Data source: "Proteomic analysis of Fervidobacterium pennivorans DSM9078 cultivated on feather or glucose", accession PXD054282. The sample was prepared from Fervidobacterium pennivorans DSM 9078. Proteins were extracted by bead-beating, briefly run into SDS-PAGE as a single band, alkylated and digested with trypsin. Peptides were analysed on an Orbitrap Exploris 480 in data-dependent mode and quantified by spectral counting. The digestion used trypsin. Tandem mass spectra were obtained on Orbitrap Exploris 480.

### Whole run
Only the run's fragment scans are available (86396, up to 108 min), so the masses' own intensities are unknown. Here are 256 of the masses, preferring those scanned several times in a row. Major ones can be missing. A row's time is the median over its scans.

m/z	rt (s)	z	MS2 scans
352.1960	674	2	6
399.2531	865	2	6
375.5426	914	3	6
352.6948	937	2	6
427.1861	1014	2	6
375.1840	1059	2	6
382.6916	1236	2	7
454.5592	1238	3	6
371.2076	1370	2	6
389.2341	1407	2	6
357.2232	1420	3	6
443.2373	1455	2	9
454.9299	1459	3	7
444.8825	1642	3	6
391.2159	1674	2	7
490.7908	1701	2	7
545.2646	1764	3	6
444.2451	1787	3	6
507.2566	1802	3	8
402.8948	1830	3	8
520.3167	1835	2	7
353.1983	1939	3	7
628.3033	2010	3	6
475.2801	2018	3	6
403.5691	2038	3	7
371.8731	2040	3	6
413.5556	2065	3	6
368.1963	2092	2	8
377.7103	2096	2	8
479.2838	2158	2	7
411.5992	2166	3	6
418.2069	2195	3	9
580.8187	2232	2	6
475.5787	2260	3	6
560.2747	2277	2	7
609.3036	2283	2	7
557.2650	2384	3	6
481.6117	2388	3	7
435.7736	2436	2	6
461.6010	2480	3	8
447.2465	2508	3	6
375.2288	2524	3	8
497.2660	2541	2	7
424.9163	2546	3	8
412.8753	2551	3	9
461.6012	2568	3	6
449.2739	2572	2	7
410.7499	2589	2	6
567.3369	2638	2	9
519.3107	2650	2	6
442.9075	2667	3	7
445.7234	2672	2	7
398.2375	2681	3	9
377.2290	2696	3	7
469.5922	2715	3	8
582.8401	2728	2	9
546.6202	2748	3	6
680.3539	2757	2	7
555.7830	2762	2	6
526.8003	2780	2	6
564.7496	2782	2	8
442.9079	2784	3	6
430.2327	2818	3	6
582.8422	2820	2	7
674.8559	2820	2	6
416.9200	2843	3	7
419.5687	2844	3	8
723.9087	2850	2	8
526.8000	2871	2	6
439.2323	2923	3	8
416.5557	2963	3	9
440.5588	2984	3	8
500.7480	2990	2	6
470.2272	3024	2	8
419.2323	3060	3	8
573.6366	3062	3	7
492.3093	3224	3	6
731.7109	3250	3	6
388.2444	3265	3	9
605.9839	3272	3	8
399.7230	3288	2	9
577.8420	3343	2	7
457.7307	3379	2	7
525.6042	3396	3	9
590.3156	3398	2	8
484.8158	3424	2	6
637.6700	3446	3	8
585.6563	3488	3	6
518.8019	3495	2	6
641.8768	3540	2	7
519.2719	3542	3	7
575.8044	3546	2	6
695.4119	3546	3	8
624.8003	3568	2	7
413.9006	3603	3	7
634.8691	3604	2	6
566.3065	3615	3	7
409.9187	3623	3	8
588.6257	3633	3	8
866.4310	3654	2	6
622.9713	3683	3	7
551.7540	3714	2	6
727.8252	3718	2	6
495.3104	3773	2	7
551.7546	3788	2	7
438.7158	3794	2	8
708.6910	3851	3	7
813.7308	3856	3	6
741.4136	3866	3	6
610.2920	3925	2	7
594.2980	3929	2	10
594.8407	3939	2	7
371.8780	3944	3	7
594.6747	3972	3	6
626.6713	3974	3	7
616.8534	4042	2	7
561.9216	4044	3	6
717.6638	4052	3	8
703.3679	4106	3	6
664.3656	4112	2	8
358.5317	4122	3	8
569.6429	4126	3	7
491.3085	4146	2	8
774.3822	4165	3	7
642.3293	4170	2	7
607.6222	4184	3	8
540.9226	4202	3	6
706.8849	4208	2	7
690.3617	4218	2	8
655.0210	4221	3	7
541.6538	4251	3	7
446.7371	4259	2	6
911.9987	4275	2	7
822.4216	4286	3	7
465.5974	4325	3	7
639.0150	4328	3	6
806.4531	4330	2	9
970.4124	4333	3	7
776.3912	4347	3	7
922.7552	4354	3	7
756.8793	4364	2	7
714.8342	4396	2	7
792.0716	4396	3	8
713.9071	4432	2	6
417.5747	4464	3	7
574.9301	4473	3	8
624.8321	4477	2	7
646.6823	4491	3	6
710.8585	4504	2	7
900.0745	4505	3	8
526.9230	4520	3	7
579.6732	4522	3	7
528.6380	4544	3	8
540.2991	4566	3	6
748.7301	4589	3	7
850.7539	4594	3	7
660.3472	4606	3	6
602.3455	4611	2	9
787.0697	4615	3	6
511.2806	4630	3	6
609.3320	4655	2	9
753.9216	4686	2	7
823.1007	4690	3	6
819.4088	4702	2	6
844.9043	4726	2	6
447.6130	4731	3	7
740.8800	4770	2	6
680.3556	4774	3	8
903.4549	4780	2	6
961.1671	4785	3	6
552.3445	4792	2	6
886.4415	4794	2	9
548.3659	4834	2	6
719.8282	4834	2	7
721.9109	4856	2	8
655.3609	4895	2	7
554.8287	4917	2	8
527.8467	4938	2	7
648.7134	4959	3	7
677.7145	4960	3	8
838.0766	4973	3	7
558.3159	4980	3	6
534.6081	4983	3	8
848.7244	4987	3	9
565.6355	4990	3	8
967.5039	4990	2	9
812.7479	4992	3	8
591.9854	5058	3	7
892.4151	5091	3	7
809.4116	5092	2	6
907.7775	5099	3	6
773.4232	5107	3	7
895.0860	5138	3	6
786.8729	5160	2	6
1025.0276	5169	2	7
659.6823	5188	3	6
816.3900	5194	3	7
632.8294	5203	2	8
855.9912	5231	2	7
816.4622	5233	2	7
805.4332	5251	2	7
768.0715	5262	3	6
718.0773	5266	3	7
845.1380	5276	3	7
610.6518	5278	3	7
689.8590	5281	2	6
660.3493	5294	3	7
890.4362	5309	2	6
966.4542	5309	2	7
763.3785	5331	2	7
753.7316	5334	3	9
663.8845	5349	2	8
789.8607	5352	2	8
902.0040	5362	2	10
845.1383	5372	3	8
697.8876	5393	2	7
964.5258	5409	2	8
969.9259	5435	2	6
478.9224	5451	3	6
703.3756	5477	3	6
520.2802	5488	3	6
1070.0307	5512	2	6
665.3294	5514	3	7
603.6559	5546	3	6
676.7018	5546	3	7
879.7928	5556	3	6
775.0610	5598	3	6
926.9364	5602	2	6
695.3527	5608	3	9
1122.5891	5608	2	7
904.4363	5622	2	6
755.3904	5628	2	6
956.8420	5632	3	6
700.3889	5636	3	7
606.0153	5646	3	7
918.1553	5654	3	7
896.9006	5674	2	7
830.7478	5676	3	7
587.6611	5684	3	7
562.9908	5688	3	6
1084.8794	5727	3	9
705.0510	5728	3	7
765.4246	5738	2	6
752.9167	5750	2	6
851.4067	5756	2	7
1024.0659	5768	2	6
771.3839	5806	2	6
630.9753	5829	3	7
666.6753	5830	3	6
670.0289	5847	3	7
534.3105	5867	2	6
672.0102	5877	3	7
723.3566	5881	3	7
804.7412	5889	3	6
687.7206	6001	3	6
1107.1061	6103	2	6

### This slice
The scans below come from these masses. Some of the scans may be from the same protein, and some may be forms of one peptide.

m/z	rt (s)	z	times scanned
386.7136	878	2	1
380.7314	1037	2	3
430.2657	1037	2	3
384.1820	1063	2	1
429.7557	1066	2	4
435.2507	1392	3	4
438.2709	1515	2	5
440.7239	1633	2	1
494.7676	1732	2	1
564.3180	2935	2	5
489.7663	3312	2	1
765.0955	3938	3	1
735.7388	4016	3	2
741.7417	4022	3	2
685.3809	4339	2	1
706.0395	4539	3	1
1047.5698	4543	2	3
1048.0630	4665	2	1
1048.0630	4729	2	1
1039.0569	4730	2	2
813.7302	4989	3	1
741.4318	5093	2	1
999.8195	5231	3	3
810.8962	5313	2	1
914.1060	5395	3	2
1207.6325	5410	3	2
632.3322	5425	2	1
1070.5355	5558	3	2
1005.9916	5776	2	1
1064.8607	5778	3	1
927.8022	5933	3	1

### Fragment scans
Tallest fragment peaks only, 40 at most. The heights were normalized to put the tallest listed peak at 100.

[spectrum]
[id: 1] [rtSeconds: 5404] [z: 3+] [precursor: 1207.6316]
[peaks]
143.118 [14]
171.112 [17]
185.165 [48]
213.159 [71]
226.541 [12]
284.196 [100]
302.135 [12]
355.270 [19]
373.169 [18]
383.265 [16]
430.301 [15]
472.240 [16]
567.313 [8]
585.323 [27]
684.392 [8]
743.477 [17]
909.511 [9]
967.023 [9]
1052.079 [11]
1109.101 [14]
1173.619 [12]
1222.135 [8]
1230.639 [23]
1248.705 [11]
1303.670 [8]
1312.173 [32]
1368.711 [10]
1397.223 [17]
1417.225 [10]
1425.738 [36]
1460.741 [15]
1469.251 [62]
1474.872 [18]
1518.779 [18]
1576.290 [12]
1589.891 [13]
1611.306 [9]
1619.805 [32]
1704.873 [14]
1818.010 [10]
First choice: IVAVSDVSGGLYNENGLDIDDLIAYRDANKGLIK
Estimated confidence: 99%
Interpreted peaks: internal-VA-CO 143.12, internal-VA 171.11, a2 185.17, b2 213.16, b3 284.20, internal-VSD 302.14, y3-H2O 355.27, internal-AVSD 373.17, b4 383.27, y4 430.30, b6-H2O 567.31, b6 585.32, b7 684.39, y7 743.48, y16(2+) 909.51, y17(2+) 967.02, y19(2+) 1052.08, y20(2+) 1109.10, y21(2+) 1173.62, y22-NH3(2+) 1222.14, y22(2+) 1230.64, y11 1248.71, y23(2+) 1312.17, y24(2+) 1368.71, y25(2+) 1397.22, y26-NH3(2+) 1417.23, y26(2+) 1425.74, y27-NH3(2+) 1460.74, y27(2+) 1469.25, y13 1474.87, y28(2+) 1518.78, y29(2+) 1576.29, y14 1589.89, y30-NH3(2+) 1611.31, y30(2+) 1619.81, y32(2+) 1704.87, y16 1818.01

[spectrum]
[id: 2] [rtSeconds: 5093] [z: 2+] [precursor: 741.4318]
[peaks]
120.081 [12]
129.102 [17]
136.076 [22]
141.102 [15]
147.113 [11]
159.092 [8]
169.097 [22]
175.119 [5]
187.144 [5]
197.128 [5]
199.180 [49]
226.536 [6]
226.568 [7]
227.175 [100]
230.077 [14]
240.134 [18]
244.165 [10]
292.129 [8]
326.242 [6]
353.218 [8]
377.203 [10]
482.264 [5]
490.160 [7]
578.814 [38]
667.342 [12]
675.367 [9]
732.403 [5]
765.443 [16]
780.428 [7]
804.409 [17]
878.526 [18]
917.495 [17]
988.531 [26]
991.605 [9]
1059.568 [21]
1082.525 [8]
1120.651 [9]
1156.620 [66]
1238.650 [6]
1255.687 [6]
First choice: ILVPAALENAITEK
Estimated confidence: 99%
Interpreted peaks: y1-H2O 129.10, internal-PA-CO 141.10, y1 147.11, internal-PA 169.10, internal-VP 197.13, a2 199.18, b2 227.18, internal-PAA 240.13, b3 326.24, internal-PAAL 353.22, y3 377.20, internal-PAALE 482.26, y11(2+) 578.81, y6 675.37, y7 804.41, y8 917.50, y9 988.53, y10 1059.57, y11 1156.62, y12 1255.69

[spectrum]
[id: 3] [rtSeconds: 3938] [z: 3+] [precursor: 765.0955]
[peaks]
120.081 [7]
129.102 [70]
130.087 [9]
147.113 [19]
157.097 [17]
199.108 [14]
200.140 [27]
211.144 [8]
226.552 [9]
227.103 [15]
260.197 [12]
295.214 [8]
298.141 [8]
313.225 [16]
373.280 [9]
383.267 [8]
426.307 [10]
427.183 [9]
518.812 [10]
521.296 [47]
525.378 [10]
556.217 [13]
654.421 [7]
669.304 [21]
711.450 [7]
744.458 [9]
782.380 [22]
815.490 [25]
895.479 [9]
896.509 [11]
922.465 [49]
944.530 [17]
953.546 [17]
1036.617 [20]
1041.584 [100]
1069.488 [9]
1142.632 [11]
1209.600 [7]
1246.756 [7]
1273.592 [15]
First choice: AKIIVEGANGPTTPEAEEILIK
Estimated confidence: 99%
Interpreted peaks: y1-H2O 129.10, y1-NH3 130.09, y1 147.11, internal-PT 199.11, b2 200.14, internal-PE 227.10, y2 260.20, b3-H2O 295.21, internal-PEA 298.14, b3 313.23, y3 373.28, b4 426.31, internal-PEAE 427.18, y9(2+) 521.30, b5 525.38, b6 654.42, y6 744.46, y7 815.49, y8 944.53, b10 953.55, y9 1041.58, y10 1142.63

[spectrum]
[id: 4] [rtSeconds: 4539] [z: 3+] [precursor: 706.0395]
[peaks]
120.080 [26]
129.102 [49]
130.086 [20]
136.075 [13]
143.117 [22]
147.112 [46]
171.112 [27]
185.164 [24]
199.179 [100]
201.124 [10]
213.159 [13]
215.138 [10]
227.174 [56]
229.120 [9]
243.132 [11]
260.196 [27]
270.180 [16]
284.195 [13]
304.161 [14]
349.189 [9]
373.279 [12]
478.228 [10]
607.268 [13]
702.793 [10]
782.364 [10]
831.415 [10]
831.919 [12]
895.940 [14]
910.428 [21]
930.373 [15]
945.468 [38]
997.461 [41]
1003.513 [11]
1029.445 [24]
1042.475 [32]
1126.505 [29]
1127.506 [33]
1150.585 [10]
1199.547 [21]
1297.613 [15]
First choice: IIVEGANGPTTPEAEEILIK and a sodium ion in place of a proton (+21.982 Da), position not fixed by the fragments
Estimated confidence: 40%
Next best: other - 60%
Interpreted peaks: y1-H2O 129.10, y1-NH3 130.09, y1 147.11, a2 199.18, b2 227.17, y2 260.20, y3 373.28, y17(2+) 895.94, y18(2+) 945.47

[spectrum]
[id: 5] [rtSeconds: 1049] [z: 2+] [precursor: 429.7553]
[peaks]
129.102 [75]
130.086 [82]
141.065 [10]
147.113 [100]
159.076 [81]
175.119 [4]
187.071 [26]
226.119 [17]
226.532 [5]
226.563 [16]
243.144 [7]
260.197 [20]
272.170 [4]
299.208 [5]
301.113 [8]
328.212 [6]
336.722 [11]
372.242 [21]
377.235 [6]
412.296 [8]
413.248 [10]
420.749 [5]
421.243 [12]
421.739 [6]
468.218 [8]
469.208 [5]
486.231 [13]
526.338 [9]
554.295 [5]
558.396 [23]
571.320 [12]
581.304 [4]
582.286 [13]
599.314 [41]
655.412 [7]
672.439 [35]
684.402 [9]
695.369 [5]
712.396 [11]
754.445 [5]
First choice: DANKGLIK
Estimated confidence: 99%
Interpreted peaks: y1-H2O 129.10, y1-NH3 130.09, y1 147.11, a2 159.08, b2 187.07, internal-NK 243.14, y2 260.20, internal-KGL 299.21, b3 301.11, y6-NH3(2+) 328.21, y6(2+) 336.72, y7(2+) 372.24, internal-NKGL 413.25, precursor-H2O(2+) 420.75, precursor-NH3(2+) 421.24, b5-H2O 468.22, b5-NH3 469.21, b5 486.23, y5 558.40, a6 571.32, b6-H2O 581.30, b6-NH3 582.29, b6 599.31, y6-NH3 655.41, y6 672.44, a7 684.40, b7-NH3 695.37, b7 712.40

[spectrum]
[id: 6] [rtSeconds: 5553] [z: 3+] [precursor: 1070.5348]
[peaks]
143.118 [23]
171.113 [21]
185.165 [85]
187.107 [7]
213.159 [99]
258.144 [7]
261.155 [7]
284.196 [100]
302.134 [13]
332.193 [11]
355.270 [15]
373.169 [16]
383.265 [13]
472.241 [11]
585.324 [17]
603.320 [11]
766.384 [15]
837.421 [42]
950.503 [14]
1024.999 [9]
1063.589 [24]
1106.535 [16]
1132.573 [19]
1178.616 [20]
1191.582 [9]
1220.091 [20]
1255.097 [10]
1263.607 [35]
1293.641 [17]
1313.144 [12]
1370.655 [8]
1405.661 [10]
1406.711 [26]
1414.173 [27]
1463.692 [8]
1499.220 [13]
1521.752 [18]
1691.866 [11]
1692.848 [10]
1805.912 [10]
Compared with scan 1, this peptide measures about 411.29 Da lighter. Recurring here: that scan's b2, b3, b4 and b6. Shifted by that mass, divided by the ion's charge: scan 1's y7 to 332.19 (y3 here), y11 to 837.42 (y7 here), y13 to 1063.59 (y9 here), y14 to 1178.62 (y10 here), y22(2+) to 1025.00 (y18(2+) here).
First choice: IVAVSDVSGGLYNENGLDIDDLIAYRDANK
Estimated confidence: 99%
Interpreted peaks: internal-VA-CO 143.12, internal-VA 171.11, a2 185.17, internal-VS 187.11, b2 213.16, internal-AVS 258.14, y2 261.16, b3 284.20, internal-VSD 302.13, y3 332.19, a4 355.27, internal-AVSD 373.17, b4 383.27, b6 585.32, y5 603.32, y6 766.38, y7 837.42, y8 950.50, y18(2+) 1025.00, y9 1063.59, y19(2+) 1106.54, y10 1178.62, y21(2+) 1191.58, y22(2+) 1220.09, y23-NH3(2+) 1255.10, y23(2+) 1263.61, y11 1293.64, y24(2+) 1313.14, y25(2+) 1370.66, y26-NH3(2+) 1405.66, y26(2+) 1414.17, y28(2+) 1499.22, y13 1521.75, y15 1691.87, y16 1805.91

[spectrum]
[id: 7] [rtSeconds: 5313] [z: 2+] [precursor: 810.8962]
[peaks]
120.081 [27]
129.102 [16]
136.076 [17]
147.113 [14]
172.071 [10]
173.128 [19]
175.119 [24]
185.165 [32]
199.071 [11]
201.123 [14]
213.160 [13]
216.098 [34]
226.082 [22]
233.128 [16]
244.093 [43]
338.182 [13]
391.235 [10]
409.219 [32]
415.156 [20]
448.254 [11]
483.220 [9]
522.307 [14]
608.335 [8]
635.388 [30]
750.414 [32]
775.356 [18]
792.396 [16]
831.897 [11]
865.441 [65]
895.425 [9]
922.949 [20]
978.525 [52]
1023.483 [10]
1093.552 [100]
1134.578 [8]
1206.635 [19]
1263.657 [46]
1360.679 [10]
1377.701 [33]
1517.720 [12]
First choice: NENGLDIDDLIAYR
Estimated confidence: 99%
Interpreted peaks: immonium Y 136.08, internal-NG 172.07, y1 175.12, a2 216.10, b2-H2O 226.08, b2 244.09, y2 338.18, y3 409.22, b4 415.16, y4 522.31, y5 635.39, y6 750.41, y7 865.44, y8 978.53, y9 1093.55, y10 1206.64, y11 1263.66, y12-NH3 1360.68, y12 1377.70

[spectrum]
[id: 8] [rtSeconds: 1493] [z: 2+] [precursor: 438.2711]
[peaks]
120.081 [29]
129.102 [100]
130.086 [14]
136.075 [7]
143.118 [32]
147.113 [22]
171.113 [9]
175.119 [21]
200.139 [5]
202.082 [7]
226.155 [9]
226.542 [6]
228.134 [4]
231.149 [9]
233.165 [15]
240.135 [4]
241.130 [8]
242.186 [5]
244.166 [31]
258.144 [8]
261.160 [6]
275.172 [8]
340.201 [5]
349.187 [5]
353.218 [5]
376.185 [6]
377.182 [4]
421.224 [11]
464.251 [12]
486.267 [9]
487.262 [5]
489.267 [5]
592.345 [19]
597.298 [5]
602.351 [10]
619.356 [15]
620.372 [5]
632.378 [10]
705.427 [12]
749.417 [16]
First choice: GLIKGYPK
Estimated confidence: 99%
Interpreted peaks: y1-H2O 129.10, y1-NH3 130.09, immonium Y 136.08, a2 143.12, y1 147.11, b2 171.11, b5-H2O(2+) 226.16, y2 244.17, internal-KGY 349.19, y6(2+) 353.22, y4 464.25, y5 592.35, b6 632.38, y6 705.43

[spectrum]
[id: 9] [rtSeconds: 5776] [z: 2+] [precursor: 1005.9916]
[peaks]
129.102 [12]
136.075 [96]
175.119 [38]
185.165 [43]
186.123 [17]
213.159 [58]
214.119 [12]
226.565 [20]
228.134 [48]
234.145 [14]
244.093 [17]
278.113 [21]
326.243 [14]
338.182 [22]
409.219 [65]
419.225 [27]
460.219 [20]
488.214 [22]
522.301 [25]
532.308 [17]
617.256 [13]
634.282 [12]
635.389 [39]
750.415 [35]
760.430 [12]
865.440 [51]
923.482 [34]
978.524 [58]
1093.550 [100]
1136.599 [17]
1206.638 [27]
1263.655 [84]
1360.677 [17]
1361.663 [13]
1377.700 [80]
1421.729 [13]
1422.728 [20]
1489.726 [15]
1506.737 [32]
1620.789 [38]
Compared with scan 7, the neutral mass is about 390.19 Da heavier. Shared peaks include that scan's y5, y6, y7, y8, y9, y10, y11 and y12. Shifted by that mass: that scan's b2 to 634.28 (b6 here).
First choice: GGLYNENGLDIDDLIAYR
Estimated confidence: 99%
Interpreted peaks: immonium Y 136.08, y1 175.12, b3 228.13, internal-NE 244.09, internal-YN 278.11, y2 338.18, y3 409.22, b5-NH3 488.21, y4 522.30, b6-NH3 617.26, b6 634.28, y5 635.39, y6 750.42, y7 865.44, y8 978.52, y9 1093.55, y10 1206.64, y11 1263.66, y12-NH3 1360.68, y12 1377.70, y13-NH3 1489.73, y13 1506.74, y14 1620.79

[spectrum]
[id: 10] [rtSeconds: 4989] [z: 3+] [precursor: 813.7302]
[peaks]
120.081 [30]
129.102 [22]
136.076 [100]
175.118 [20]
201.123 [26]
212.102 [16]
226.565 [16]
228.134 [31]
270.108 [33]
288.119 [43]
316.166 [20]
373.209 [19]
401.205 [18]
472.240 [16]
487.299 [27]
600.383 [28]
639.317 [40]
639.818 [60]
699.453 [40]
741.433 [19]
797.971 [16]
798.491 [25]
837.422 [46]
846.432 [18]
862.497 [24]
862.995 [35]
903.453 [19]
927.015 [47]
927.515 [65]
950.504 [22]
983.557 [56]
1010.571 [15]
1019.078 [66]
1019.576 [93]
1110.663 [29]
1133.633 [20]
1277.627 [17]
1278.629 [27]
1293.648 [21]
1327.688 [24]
Against scan 9, the neutral mass is about 428.20 Da heavier. Shared peaks include that scan's b3. Moved by the same mass: that scan's y3 to 837.42 (y7 here), y4 to 950.50 (y8 here), y7 to 1293.65 (y11 here).
First choice: GGLYNENGLDIDDLIAYRDANK
Estimated confidence: 90%
Interpreted peaks: y1-H2O 129.10, immonium Y 136.08, b3 228.13, y7 837.42, y15(2+) 846.43, y16(2+) 903.45, y8 950.50, y11 1293.65

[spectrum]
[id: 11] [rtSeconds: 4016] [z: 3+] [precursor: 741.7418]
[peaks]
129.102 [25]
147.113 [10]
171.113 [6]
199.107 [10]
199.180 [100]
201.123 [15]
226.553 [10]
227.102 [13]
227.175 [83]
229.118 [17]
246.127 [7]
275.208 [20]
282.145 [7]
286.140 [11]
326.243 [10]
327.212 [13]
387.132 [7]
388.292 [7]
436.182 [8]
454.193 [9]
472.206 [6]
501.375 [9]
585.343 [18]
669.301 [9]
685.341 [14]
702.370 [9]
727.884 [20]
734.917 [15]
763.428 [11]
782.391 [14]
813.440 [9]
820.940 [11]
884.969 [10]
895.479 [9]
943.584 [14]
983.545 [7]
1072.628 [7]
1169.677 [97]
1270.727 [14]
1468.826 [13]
First choice: IIVEGAN[+0.9840]GPTTPEAEEILIKK
Estimated confidence: 98%
Interpreted peaks: y1-H2O 129.10, y1 147.11, internal-PT-CO 171.11, internal-PT 199.11, a2 199.18, internal-VE-CO 201.12, internal-PE 227.10, b2 227.18, internal-VE 229.12, y2 275.21, internal-VEG 286.14, b3 326.24, y3 388.29, y4 501.38, y10(2+) 585.34, y13(2+) 734.92, y14(2+) 763.43, y15(2+) 820.94, y17(2+) 884.97, y8 943.58, y9 1072.63, y10 1169.68, y11 1270.73, y13 1468.83

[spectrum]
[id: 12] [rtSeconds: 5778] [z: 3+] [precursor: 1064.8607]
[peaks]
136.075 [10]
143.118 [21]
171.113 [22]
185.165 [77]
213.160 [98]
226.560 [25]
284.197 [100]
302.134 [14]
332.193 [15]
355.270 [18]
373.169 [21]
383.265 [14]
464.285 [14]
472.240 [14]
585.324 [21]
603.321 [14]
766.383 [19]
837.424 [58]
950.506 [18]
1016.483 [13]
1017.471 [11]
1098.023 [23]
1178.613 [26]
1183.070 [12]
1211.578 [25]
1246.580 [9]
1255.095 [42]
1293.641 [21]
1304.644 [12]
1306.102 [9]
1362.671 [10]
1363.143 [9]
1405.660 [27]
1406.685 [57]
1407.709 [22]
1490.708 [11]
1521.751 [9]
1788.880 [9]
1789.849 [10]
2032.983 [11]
Compared with scan 6, this peptide measures about 17.02 Da lighter. Shared peaks include scan 6's y3, y5, y6, y7, y8, y10, y11 and y13. Moved by the same mass, divided by the ion's charge: scan 6's y16 to 1788.88, y18(2+) to 1016.48, y19(2+) to 1098.02, y21(2+) to 1183.07, y22(2+) to 1211.58.
First choice: IVAVSDVSGGLYNEN[-17.0265]GLDIDDLIAYRDANK
Estimated confidence: 55%
Next best: IVAVSDVSGGLYN[-17.0265]ENGLDIDDLIAYRDANK - 20%; other - 25%
Positional isomers that this scan does not fully resolve.
Interpreted peaks for the first candidate: immonium Y 136.08, internal-VA-CO 143.12, internal-VA 171.11, a2 185.17, b2 213.16, b3 284.20, internal-VSD 302.13, y3 332.19, a4 355.27, internal-AVSD 373.17, b4 383.27, b6 585.32, y5 603.32, y6 766.38, y7 837.42, y8 950.51, y18(2+) 1016.48, y19(2+) 1098.02, y10 1178.61, y21(2+) 1183.07, y22(2+) 1211.58, y23-NH3(2+) 1246.58, y23(2+) 1255.10, y11 1293.64, y26(2+) 1405.66, y28(2+) 1490.71, y13 1521.75, y16 1788.88

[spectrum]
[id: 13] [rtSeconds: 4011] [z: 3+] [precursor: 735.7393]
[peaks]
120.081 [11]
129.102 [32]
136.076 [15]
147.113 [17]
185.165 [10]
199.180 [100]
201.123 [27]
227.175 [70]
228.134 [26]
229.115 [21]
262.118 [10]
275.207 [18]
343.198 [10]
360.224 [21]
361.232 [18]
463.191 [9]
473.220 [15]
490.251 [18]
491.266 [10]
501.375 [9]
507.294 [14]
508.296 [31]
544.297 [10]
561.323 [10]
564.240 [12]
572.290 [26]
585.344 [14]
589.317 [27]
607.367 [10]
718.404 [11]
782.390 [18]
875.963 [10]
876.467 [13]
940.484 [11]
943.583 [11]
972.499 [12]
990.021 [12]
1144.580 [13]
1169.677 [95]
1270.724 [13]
First choice: IIVEGAN[-17.0265]GPTTPEAEEILIKK
Estimated confidence: 35%
Next best: other - 65%
Interpreted peaks: y1-H2O 129.10, y1 147.11, a2 199.18, b2 227.18, y2 275.21, y4 501.38, y10(2+) 585.34, y17(2+) 875.96, y17(2+) M+1 876.47, y18(2+) 940.48, y8 943.58, y19(2+) 990.02, y10 1169.68, y11 1270.72

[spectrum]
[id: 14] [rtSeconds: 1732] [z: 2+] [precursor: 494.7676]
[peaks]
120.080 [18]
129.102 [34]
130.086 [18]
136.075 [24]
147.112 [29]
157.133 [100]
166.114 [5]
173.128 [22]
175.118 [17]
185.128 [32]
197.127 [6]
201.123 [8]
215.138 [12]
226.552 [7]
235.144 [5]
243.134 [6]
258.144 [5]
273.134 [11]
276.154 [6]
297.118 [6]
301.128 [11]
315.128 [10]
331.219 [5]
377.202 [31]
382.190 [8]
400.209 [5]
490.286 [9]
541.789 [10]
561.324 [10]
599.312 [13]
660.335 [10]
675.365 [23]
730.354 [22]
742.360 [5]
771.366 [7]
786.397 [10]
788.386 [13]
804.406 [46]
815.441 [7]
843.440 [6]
Relative to scan 2, this peptide measures about 493.33 Da lighter. The peaks in common include scan 2's y1, y3, y6 and y7.
First choice: ALENAITEK
Estimated confidence: 99%
Interpreted peaks: y1-H2O 129.10, y1-NH3 130.09, y1 147.11, a2 157.13, b2 185.13, internal-IT-H2O 197.13, internal-IT 215.14, internal-LE 243.13, y2-H2O 258.14, y2 276.15, internal-ENA-H2O 297.12, internal-ENA 315.13, y3 377.20, y4 490.29, y5 561.32, y6 675.37, y7-H2O 786.40, y7 804.41

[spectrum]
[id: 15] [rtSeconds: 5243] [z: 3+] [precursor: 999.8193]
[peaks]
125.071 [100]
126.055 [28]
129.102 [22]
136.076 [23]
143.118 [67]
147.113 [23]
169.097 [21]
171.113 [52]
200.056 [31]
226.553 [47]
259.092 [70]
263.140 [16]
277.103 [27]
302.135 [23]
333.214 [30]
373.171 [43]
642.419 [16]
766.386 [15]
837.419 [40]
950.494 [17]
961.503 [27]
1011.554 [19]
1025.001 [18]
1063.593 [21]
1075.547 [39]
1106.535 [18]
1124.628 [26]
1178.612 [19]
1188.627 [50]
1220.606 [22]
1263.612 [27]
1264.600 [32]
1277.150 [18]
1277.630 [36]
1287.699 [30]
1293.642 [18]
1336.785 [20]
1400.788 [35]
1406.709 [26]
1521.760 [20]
Compared with scan 6, the neutral mass is about 212.15 Da lighter. Shared peaks include scan 6's y8, y9, y10, y11, y13, y18(2+), y19(2+) and y23(2+). Shifted by that mass: that scan's b4 to 171.11 (b2 here), b6 to 373.17 (b4 here).
First choice: AVSDVSGGLYNENGLDIDDLIAYRDANK
Estimated confidence: 99%
Interpreted peaks: y1-H2O 129.10, immonium Y 136.08, a2 143.12, y1 147.11, b2 171.11, internal-VSD 302.14, b4 373.17, y6 766.39, y7 837.42, y8 950.49, y18(2+) 1025.00, y9 1063.59, y19(2+) 1106.54, y10 1178.61, y23(2+) 1263.61, y11 1293.64, y12 1406.71, y13 1521.76

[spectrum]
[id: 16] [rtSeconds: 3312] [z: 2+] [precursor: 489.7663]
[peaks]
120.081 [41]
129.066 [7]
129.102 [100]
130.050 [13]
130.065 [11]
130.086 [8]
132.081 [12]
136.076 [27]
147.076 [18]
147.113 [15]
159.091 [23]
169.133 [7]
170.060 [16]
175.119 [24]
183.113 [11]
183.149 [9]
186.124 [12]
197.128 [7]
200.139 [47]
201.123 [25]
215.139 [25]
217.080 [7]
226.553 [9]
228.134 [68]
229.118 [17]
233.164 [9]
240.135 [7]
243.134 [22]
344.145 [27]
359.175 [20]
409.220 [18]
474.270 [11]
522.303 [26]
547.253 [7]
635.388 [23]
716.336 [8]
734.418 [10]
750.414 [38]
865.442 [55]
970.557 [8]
Compared with scan 7, the neutral mass is about 642.26 Da lighter. The peaks in common include scan 7's y1, y3, y4, y5, y6 and y7.
First choice: IDDLIAYR
Estimated confidence: 99%
Interpreted peaks: immonium Y 136.08, y1 175.12, a2 201.12, b2 229.12, b3 344.15, y3 409.22, y4 522.30, y5 635.39, y6 750.41, y7 865.44

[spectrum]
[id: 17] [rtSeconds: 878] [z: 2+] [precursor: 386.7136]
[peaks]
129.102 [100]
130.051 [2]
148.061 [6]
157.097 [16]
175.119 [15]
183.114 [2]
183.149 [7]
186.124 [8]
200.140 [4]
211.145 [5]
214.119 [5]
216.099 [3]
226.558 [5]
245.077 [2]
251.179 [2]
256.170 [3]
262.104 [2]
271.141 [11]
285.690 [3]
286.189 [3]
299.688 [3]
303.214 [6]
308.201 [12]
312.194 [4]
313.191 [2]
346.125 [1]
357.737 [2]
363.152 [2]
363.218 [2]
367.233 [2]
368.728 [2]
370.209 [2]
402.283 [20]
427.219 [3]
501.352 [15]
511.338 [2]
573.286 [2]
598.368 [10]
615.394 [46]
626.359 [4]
First choice: AKPITNE
Estimated confidence: 50%
Next best: other - 50%
Interpreted peaks: y1-H2O 130.05, y1 148.06, b2-NH3 183.11, b2 200.14, y2-NH3 245.08, y2 262.10, b6(2+) 313.19, y3-NH3 346.13, y3 363.15, y5 573.29

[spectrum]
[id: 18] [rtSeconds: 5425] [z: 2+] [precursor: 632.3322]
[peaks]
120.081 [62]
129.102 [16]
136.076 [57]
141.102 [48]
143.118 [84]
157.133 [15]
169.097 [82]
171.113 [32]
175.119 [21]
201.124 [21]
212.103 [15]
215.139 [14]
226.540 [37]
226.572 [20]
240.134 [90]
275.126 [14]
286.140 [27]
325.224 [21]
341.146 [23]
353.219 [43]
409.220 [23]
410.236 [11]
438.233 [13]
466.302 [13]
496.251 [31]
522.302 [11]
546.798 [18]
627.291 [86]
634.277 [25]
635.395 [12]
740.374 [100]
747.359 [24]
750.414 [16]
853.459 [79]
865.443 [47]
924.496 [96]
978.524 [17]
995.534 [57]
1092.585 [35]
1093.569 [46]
Compared with scan 16, the neutral mass is about 285.13 Da heavier. The peaks in common include scan 16's y1, y3, y4, y5, y6 and y7.
First choice: GLDIDDLIAYR
Estimated confidence: 99%
Interpreted peaks: immonium Y 136.08, a2 143.12, b2 171.11, y1 175.12, b3 286.14, y3 409.22, y4 522.30, y5 635.40, y6 750.41, y7 865.44, y8 978.52

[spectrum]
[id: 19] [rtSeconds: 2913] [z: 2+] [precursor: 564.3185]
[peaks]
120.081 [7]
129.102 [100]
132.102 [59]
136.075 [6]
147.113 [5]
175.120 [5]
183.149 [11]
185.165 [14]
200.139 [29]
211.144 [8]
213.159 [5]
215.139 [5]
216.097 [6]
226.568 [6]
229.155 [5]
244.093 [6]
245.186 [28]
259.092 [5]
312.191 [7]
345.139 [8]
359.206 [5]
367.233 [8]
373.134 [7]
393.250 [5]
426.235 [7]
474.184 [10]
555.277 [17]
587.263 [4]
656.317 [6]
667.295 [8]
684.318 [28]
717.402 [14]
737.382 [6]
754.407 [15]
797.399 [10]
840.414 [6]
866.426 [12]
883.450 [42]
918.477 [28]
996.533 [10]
First choice: AKPITNEELL
Estimated confidence: 80%
Next best: other - 20%
Interpreted peaks: y1 132.10, b2 200.14, y2 245.19, internal-PIT 312.19, internal-TNE 345.14, internal-NEE 373.13, b4-NH3 393.25, internal-PITN 426.24, internal-TNEE 474.18, internal-PITNE 555.28, internal-PITNEE 684.32, b7-NH3 737.38, b7 754.41, b8-NH3 866.43, b8 883.45, b9 996.53

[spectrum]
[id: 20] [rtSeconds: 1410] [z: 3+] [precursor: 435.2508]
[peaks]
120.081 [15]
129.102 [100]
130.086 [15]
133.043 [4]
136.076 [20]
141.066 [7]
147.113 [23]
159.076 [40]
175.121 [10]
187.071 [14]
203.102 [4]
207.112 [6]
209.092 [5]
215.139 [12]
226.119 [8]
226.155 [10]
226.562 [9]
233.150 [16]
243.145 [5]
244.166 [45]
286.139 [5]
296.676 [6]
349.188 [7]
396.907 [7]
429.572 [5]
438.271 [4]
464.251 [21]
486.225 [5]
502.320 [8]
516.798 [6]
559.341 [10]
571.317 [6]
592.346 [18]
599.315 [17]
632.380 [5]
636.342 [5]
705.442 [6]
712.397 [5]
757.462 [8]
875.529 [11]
Relative to scan 8, the neutral mass is about 428.20 Da heavier. The peaks in common include scan 8's y1, y2, y4 and y5. Moved by the same mass: scan 8's b2 to 599.32 (b6 here).
First choice: DANKGLIKGYPK
Estimated confidence: 99%
Interpreted peaks: y1-H2O 129.10, y1-NH3 130.09, immonium Y 136.08, y1 147.11, a2 159.08, b2 187.07, y2-H2O 226.16, internal-NK 243.15, y2 244.17, y5(2+) 296.68, internal-KGY 349.19, y11(3+) 396.91, precursor-NH3(3+) 429.57, y8(2+) 438.27, y4 464.25, y9(2+) 502.32, y10(2+) 559.34, a6 571.32, y5 592.35, b6 599.32, b7 712.40, y8 875.53

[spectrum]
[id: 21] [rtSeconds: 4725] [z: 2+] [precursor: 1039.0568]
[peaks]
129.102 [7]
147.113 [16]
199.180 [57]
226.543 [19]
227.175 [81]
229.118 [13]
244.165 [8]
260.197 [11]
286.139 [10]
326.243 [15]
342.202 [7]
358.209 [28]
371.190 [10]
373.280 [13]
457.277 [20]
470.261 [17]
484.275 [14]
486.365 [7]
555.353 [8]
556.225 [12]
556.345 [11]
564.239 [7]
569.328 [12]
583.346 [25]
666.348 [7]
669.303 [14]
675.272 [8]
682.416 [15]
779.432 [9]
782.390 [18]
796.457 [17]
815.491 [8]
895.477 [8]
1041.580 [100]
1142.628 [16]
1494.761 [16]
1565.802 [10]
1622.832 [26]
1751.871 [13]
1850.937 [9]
Against scan 3, the neutral mass is about 216.17 Da lighter. Shared peaks include that scan's y1, y2, y3, y7, y9 and y10.
First choice: IIVEGAN[-17.0265]GPTTPEAEEILIK
Estimated confidence: 70%
Next best: other - 30%
Interpreted peaks: y1-H2O 129.10, y1 147.11, a2 199.18, b2 227.18, internal-VE 229.12, y2 260.20, internal-VEG 286.14, b3 326.24, internal-IVE 342.20, y3 373.28, y4 486.37, a6 555.35, internal-PEAEE 556.23, b6 583.35, y7 815.49, y9 1041.58, y10 1142.63, y14 1494.76, y15 1565.80, y16 1622.83, y17 1751.87, y18 1850.94

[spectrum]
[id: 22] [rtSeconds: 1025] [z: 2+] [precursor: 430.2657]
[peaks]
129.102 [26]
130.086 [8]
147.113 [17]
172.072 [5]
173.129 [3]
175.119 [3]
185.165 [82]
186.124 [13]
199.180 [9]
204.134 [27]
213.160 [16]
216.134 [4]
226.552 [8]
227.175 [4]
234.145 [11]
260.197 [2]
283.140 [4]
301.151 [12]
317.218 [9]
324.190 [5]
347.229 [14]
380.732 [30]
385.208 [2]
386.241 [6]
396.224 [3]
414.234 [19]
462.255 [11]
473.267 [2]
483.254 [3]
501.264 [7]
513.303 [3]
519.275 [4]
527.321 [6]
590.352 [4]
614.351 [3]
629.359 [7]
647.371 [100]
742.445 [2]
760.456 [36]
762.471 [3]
First choice: VLGKDISK
Estimated confidence: 99%
Interpreted peaks: y1-H2O 129.10, y1-NH3 130.09, y1 147.11, a2 185.17, internal-GK 186.12, b2 213.16, y2-H2O 216.13, y2 234.15, internal-GKD 301.15, y6(2+) 324.19, y3 347.23, y7(2+) 380.73, internal-LGKD 414.23, y4 462.26, b5 513.30, y5 590.35, y6-H2O 629.36, y6 647.37, y7-H2O 742.45, y7 760.46

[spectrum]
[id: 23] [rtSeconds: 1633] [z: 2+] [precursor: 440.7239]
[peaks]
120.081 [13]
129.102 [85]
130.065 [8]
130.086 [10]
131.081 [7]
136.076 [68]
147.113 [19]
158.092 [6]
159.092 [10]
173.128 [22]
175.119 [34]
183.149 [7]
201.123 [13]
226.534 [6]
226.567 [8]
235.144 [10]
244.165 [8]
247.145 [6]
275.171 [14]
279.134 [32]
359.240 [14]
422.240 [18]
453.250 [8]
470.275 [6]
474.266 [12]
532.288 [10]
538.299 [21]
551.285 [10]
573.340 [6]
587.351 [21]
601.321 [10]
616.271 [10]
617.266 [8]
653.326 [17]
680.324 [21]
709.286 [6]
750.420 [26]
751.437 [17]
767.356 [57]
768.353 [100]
First choice: LSEEFGAK
Estimated confidence: 99%
Interpreted peaks: immonium F 120.08, y1-H2O 129.10, y1-NH3 130.09, y1 147.11, a2 173.13, b2 201.12, y3 275.17, y4 422.24, y5 551.29, y6 680.32, y7 767.36

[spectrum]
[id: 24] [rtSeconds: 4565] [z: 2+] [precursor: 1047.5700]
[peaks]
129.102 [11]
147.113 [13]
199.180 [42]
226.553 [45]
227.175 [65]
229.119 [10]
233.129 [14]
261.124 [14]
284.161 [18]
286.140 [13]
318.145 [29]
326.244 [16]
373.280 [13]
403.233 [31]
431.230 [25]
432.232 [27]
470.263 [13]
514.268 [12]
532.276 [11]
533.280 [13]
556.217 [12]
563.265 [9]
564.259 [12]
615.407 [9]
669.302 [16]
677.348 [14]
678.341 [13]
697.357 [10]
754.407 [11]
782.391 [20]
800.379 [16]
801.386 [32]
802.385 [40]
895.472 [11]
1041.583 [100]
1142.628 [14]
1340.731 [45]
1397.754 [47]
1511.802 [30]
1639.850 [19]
Against scan 3, the neutral mass is about 199.14 Da lighter. Shared peaks include scan 3's y1, y3, y9 and y10. Shifted by that mass: scan 3's b4 to 227.18 (b2 here), b5 to 326.24 (b3 here), b10 to 754.41 (b8 here).
First choice: IIVEGANGPTTPEAEEILIK
Estimated confidence: 99%
Interpreted peaks: y1-H2O 129.10, y1 147.11, a2 199.18, b2 227.18, internal-VE 229.12, internal-VEG 286.14, b3 326.24, y3 373.28, y5 615.41, b8 754.41, y9 1041.58, y10 1142.63, y12 1340.73, y13 1397.75, y14 1511.80, y16 1639.85

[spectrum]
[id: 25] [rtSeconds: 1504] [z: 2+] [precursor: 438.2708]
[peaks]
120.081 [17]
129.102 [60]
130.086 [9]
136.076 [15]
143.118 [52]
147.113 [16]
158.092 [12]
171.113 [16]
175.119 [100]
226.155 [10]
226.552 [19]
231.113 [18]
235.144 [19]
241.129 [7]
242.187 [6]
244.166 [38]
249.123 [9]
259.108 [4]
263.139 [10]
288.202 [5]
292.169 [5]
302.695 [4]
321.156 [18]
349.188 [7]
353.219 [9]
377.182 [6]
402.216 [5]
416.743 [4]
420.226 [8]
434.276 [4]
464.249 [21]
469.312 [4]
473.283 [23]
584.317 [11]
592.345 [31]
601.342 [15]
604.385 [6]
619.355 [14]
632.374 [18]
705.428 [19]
The same precursor as scan 8 and at about the same time. The peaks in common include that scan's b2, b6, y1, y2, y4, y5, y6 and y6(2+).
First choice: GLIKGYPK
Estimated confidence: 99%
Interpreted peaks: y1-H2O 129.10, y1-NH3 130.09, immonium Y 136.08, a2 143.12, y1 147.11, b2 171.11, b5-H2O(2+) 226.16, y2 244.17, internal-KGY 349.19, y6(2+) 353.22, y4 464.25, b5 469.31, y5 592.35, a6 604.39, b6 632.37, y6 705.43

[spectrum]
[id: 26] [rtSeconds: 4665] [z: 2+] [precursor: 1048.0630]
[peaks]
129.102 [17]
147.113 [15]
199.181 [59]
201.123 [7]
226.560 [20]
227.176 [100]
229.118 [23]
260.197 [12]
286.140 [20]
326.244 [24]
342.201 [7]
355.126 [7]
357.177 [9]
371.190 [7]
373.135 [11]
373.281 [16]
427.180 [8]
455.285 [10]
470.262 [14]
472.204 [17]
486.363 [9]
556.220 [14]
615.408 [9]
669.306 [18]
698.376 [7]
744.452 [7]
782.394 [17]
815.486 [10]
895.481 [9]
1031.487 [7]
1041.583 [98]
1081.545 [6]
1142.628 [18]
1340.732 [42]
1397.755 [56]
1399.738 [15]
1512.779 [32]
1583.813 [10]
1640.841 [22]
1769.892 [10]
Against scan 24, this peptide measures about 0.99 Da heavier. Shared peaks include scan 24's b3, y1, y3, y5, y9, y10, y12 and y13. Moved by the same mass: that scan's y14 to 1512.78, y16 to 1640.84.
First choice: IIVEGAN[+0.9840]GPTTPEAEEILIK
Estimated confidence: 99%
Interpreted peaks: y1-H2O 129.10, y1 147.11, a2 199.18, internal-VE-CO 201.12, b2 227.18, internal-VE 229.12, y2 260.20, internal-VEG 286.14, b3 326.24, internal-IVE 342.20, internal-VEGA 357.18, internal-EGAN[+0.9840] 373.14, y3 373.28, internal-PEAE 427.18, b4 455.29, y4 486.36, y5 615.41, internal-PEAEEI 669.31, b7 698.38, y6 744.45, y7 815.49, y9 1041.58, y10 1142.63, y12 1340.73, y13 1397.76, y14 1512.78, y15 1583.81, y16 1640.84, y17 1769.89

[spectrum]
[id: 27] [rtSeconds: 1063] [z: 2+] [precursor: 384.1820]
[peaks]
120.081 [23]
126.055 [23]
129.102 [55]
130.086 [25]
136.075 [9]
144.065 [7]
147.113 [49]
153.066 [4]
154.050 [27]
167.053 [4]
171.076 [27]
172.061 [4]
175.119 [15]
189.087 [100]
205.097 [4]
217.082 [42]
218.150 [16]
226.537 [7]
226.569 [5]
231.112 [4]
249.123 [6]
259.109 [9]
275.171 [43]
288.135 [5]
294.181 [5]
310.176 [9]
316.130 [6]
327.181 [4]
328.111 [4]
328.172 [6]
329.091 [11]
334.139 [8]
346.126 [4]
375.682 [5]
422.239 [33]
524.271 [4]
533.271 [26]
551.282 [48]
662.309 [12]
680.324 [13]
Compared with scan 23, this peptide measures about 113.08 Da lighter. The peaks in common include scan 23's y1, y3, y4, y5 and y6.
First choice: SEEFGAK
Estimated confidence: 99%
Interpreted peaks: immonium F 120.08, y1-H2O 129.10, y1-NH3 130.09, y1 147.11, a2 189.09, internal-FG 205.10, b2 217.08, y2 218.15, y3 275.17, internal-EFG-H2O 316.13, b3-H2O 328.11, internal-EFG 334.14, b3 346.13, y4 422.24, y5-H2O 533.27, y5 551.28, y6-H2O 662.31, y6 680.32

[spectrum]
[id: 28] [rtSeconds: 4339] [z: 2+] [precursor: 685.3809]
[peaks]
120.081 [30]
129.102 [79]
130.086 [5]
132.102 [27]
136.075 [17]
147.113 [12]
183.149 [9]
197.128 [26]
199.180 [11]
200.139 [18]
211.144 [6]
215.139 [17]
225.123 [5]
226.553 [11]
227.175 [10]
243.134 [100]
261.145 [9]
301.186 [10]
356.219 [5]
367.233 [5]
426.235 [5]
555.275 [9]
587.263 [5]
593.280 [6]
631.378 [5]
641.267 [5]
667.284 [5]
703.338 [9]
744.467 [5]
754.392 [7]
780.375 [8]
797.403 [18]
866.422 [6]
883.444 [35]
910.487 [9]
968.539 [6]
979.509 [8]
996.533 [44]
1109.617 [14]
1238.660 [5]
First choice: AKPITNEELLEL
Estimated confidence: 85%
Next best: other - 15%
Interpreted peaks: y1 132.10, internal-PI-CO 183.15, internal-IT-H2O 197.13, internal-LL-CO 199.18, b2 200.14, internal-PI 211.14, internal-IT 215.14, internal-LL 227.18, y2-H2O 243.13, y2 261.15, y3-H2O 356.22, internal-PITN 426.24, internal-PITNE 555.28, b8-NH3 866.42, b8 883.44, a9 968.54, b9-NH3 979.51, b9 996.53, b10 1109.62, b11 1238.66

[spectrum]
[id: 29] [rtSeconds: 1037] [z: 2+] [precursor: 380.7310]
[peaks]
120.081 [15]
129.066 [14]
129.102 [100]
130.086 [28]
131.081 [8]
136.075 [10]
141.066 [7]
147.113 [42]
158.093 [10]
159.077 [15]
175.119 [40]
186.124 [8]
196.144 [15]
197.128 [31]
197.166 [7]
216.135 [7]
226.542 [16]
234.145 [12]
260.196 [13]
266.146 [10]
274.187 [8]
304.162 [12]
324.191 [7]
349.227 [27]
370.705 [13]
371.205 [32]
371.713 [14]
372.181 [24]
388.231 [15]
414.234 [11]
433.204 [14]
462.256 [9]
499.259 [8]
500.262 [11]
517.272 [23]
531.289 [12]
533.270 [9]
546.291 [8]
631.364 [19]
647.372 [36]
Against scan 22, the neutral mass is about 99.07 Da lighter. Recurring here: scan 22's y1, y2, y4, y6 and y6(2+). Shifted by that mass: that scan's b5 to 414.23 (b4 here).
First choice: LGKDISK
Estimated confidence: 99%
Interpreted peaks: y1-H2O 129.10, y1-NH3 130.09, y1 147.11, y2-H2O 216.14, y2 234.15, y6(2+) 324.19, b4 414.23, y4 462.26, y6 647.37

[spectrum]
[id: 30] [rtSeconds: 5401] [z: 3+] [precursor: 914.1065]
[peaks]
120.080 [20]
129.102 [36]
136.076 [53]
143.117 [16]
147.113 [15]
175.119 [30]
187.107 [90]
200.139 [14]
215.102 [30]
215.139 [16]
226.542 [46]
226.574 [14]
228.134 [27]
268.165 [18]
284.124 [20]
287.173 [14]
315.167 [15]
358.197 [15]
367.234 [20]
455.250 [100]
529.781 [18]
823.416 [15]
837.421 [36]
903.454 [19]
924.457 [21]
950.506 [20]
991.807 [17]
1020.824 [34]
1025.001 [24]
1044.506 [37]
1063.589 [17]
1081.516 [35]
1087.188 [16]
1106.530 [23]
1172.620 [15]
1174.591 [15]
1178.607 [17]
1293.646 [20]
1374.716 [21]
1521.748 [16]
Compared with scan 15, the neutral mass is about 257.14 Da lighter. Shared peaks include scan 15's y7, y8, y9, y10, y11, y13, y18(2+) and y19(2+).
First choice: DVSGGLYNENGLDIDDLIAYRDANK
Estimated confidence: 90%
Interpreted peaks: y1-H2O 129.10, immonium Y 136.08, y1 147.11, a2 187.11, b2 215.10, internal-GGL 228.13, b3-H2O 284.12, y3-NH3 315.17, y7 837.42, y16(2+) 903.45, y8 950.51, y18(2+) 1025.00, y9 1063.59, y19(2+) 1106.53, y10 1178.61, y11 1293.65, y13 1521.75

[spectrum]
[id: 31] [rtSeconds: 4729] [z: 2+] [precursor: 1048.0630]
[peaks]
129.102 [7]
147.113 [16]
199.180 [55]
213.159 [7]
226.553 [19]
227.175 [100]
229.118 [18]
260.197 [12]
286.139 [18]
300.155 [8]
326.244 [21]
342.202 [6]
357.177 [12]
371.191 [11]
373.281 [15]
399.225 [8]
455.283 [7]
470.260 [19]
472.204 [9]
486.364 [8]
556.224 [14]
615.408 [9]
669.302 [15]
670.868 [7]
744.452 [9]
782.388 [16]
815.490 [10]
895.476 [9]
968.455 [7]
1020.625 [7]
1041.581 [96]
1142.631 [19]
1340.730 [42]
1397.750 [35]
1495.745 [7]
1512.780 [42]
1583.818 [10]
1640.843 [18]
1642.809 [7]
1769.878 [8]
Same precursor as scan 26. Shared peaks include that scan's y9, y10, y12, y13, y14, y15, y16 and y17.
First choice: IIVEGAN[+0.9840]GPTTPEAEEILIK
Estimated confidence: 99%
Interpreted peaks: y1-H2O 129.10, y1 147.11, a2 199.18, internal-IV 213.16, b2 227.18, internal-VE 229.12, y2 260.20, internal-VEG 286.14, internal-PTT 300.16, b3 326.24, internal-IVE 342.20, internal-VEGA 357.18, y3 373.28, internal-IVEG 399.23, b4 455.28, y4 486.36, internal-PEAEE 556.22, y5 615.41, y12(2+) 670.87, y6 744.45, y7 815.49, y9 1041.58, y10 1142.63, y12 1340.73, y13 1397.75, y14-NH3 1495.75, y14 1512.78, y15 1583.82, y16 1640.84, y17 1769.88

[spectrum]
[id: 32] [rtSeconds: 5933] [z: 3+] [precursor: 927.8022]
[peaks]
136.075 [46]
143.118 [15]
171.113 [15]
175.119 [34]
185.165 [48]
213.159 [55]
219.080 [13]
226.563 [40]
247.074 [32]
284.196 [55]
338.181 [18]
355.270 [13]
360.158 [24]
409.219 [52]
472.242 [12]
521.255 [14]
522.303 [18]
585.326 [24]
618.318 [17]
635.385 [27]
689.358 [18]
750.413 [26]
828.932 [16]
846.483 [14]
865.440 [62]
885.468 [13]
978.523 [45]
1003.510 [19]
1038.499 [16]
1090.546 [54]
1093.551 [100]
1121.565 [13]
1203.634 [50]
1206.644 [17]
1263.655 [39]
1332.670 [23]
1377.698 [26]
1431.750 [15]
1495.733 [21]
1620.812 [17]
Compared with scan 6, the neutral mass is about 428.20 Da lighter. Shared peaks include scan 6's b2, b3 and b6. Shifted by that mass: scan 6's y5 to 175.12 (y1 here), y6 to 338.18 (y2 here), y7 to 409.22 (y3 here), y8 to 522.30 (y4 here), y9 to 635.39 (y5 here).
First choice: IVAVSDVSGGLYNENGLDIDDLIAYR
Estimated confidence: 99%
Interpreted peaks: immonium Y 136.08, internal-VA-CO 143.12, internal-VA 171.11, y1 175.12, a2 185.17, b2 213.16, b3 284.20, y2 338.18, y3 409.22, y4 522.30, b6 585.33, y5 635.39, y12(2+) 689.36, y6 750.41, y7 865.44, b10 885.47, y8 978.52, y9 1093.55, y10 1206.64, y11 1263.66, y12 1377.70

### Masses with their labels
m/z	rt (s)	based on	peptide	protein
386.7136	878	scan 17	AKPITNE (only a guess)	Glutamate dehydrogenase (H9UD41), if the peptide is right
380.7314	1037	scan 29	LGKDISK	Glutamate dehydrogenase (H9UD41)
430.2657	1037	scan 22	VLGKDISK	Glutamate dehydrogenase (H9UD41)
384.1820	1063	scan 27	SEEFGAK	Glutamate dehydrogenase (H9UD41)
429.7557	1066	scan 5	DANKGLIK	Glutamate dehydrogenase (H9UD41)
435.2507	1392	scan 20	DANKGLIKGYPK	Glutamate dehydrogenase (H9UD41)
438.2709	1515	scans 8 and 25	GLIKGYPK	Glutamate dehydrogenase (H9UD41)
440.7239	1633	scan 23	LSEEFGAK	Glutamate dehydrogenase (H9UD41)
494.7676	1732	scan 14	ALENAITEK	Glutamate dehydrogenase (H9UD41)
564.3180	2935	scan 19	AKPITNEELL (uncertain)	Glutamate dehydrogenase (H9UD41), if the peptide is right
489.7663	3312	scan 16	IDDLIAYR	Glutamate dehydrogenase (H9UD41)
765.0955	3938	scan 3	AKIIVEGANGPTTPEAEEILIK	Glutamate dehydrogenase (H9UD41)
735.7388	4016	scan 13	IIVEGAN[-17.0265]GPTTPEAEEILIKK (only a guess)	Glutamate dehydrogenase (H9UD41), if the peptide is right
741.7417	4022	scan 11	IIVEGAN[+0.9840]GPTTPEAEEILIKK	Glutamate dehydrogenase (H9UD41)
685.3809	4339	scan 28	AKPITNEELLEL	Glutamate dehydrogenase (H9UD41)
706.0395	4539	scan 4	IIVEGANGPTTPEAEEILIK plus a sodium ion in place of a proton (+21.982 Da), site not determined (only a guess)	Glutamate dehydrogenase (H9UD41), if the peptide is right
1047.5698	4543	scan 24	IIVEGANGPTTPEAEEILIK	Glutamate dehydrogenase (H9UD41)
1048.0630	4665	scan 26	IIVEGAN[+0.9840]GPTTPEAEEILIK	Glutamate dehydrogenase (H9UD41)
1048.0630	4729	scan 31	IIVEGAN[+0.9840]GPTTPEAEEILIK	Glutamate dehydrogenase (H9UD41)
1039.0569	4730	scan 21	IIVEGAN[-17.0265]GPTTPEAEEILIK (uncertain)	Glutamate dehydrogenase (H9UD41), if the peptide is right
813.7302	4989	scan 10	GGLYNENGLDIDDLIAYRDANK	Glutamate dehydrogenase (H9UD41)
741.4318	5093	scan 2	ILVPAALENAITEK	Glutamate dehydrogenase (H9UD41)
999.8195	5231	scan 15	AVSDVSGGLYNENGLDIDDLIAYRDANK	Glutamate dehydrogenase (H9UD41)
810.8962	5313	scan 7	NENGLDIDDLIAYR	Glutamate dehydrogenase (H9UD41)
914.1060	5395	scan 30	DVSGGLYNENGLDIDDLIAYRDANK	Glutamate dehydrogenase (H9UD41)
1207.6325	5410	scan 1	IVAVSDVSGGLYNENGLDIDDLIAYRDANKGLIK	Glutamate dehydrogenase (H9UD41)
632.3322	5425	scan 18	GLDIDDLIAYR	Glutamate dehydrogenase (H9UD41)
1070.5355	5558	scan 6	IVAVSDVSGGLYNENGLDIDDLIAYRDANK	Glutamate dehydrogenase (H9UD41)
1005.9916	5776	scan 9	GGLYNENGLDIDDLIAYR	Glutamate dehydrogenase (H9UD41)
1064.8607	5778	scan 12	IVAVSDVSGGLYNEN[-17.0265]GLDIDDLIAYRDANK (uncertain)	Glutamate dehydrogenase (H9UD41), if the peptide is right
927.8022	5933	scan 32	IVAVSDVSGGLYNENGLDIDDLIAYR	Glutamate dehydrogenase (H9UD41)

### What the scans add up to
- Scans 1, 2, 3, 5, 6, 7, 8, 9, 10, 11, 14, 15, 16, 18, 20, 22, 23, 24, 25, 26, 27, 28, 29, 30, 31 and 32: 23 peptides of Glutamate dehydrogenase (Ferpe_1357, H9UD41). These scans cover residues 212-219, 238-295, 299-312 and 319-341 of its 427 residues. Scans 4, 12, 13, 17, 19 and 21 may belong here too.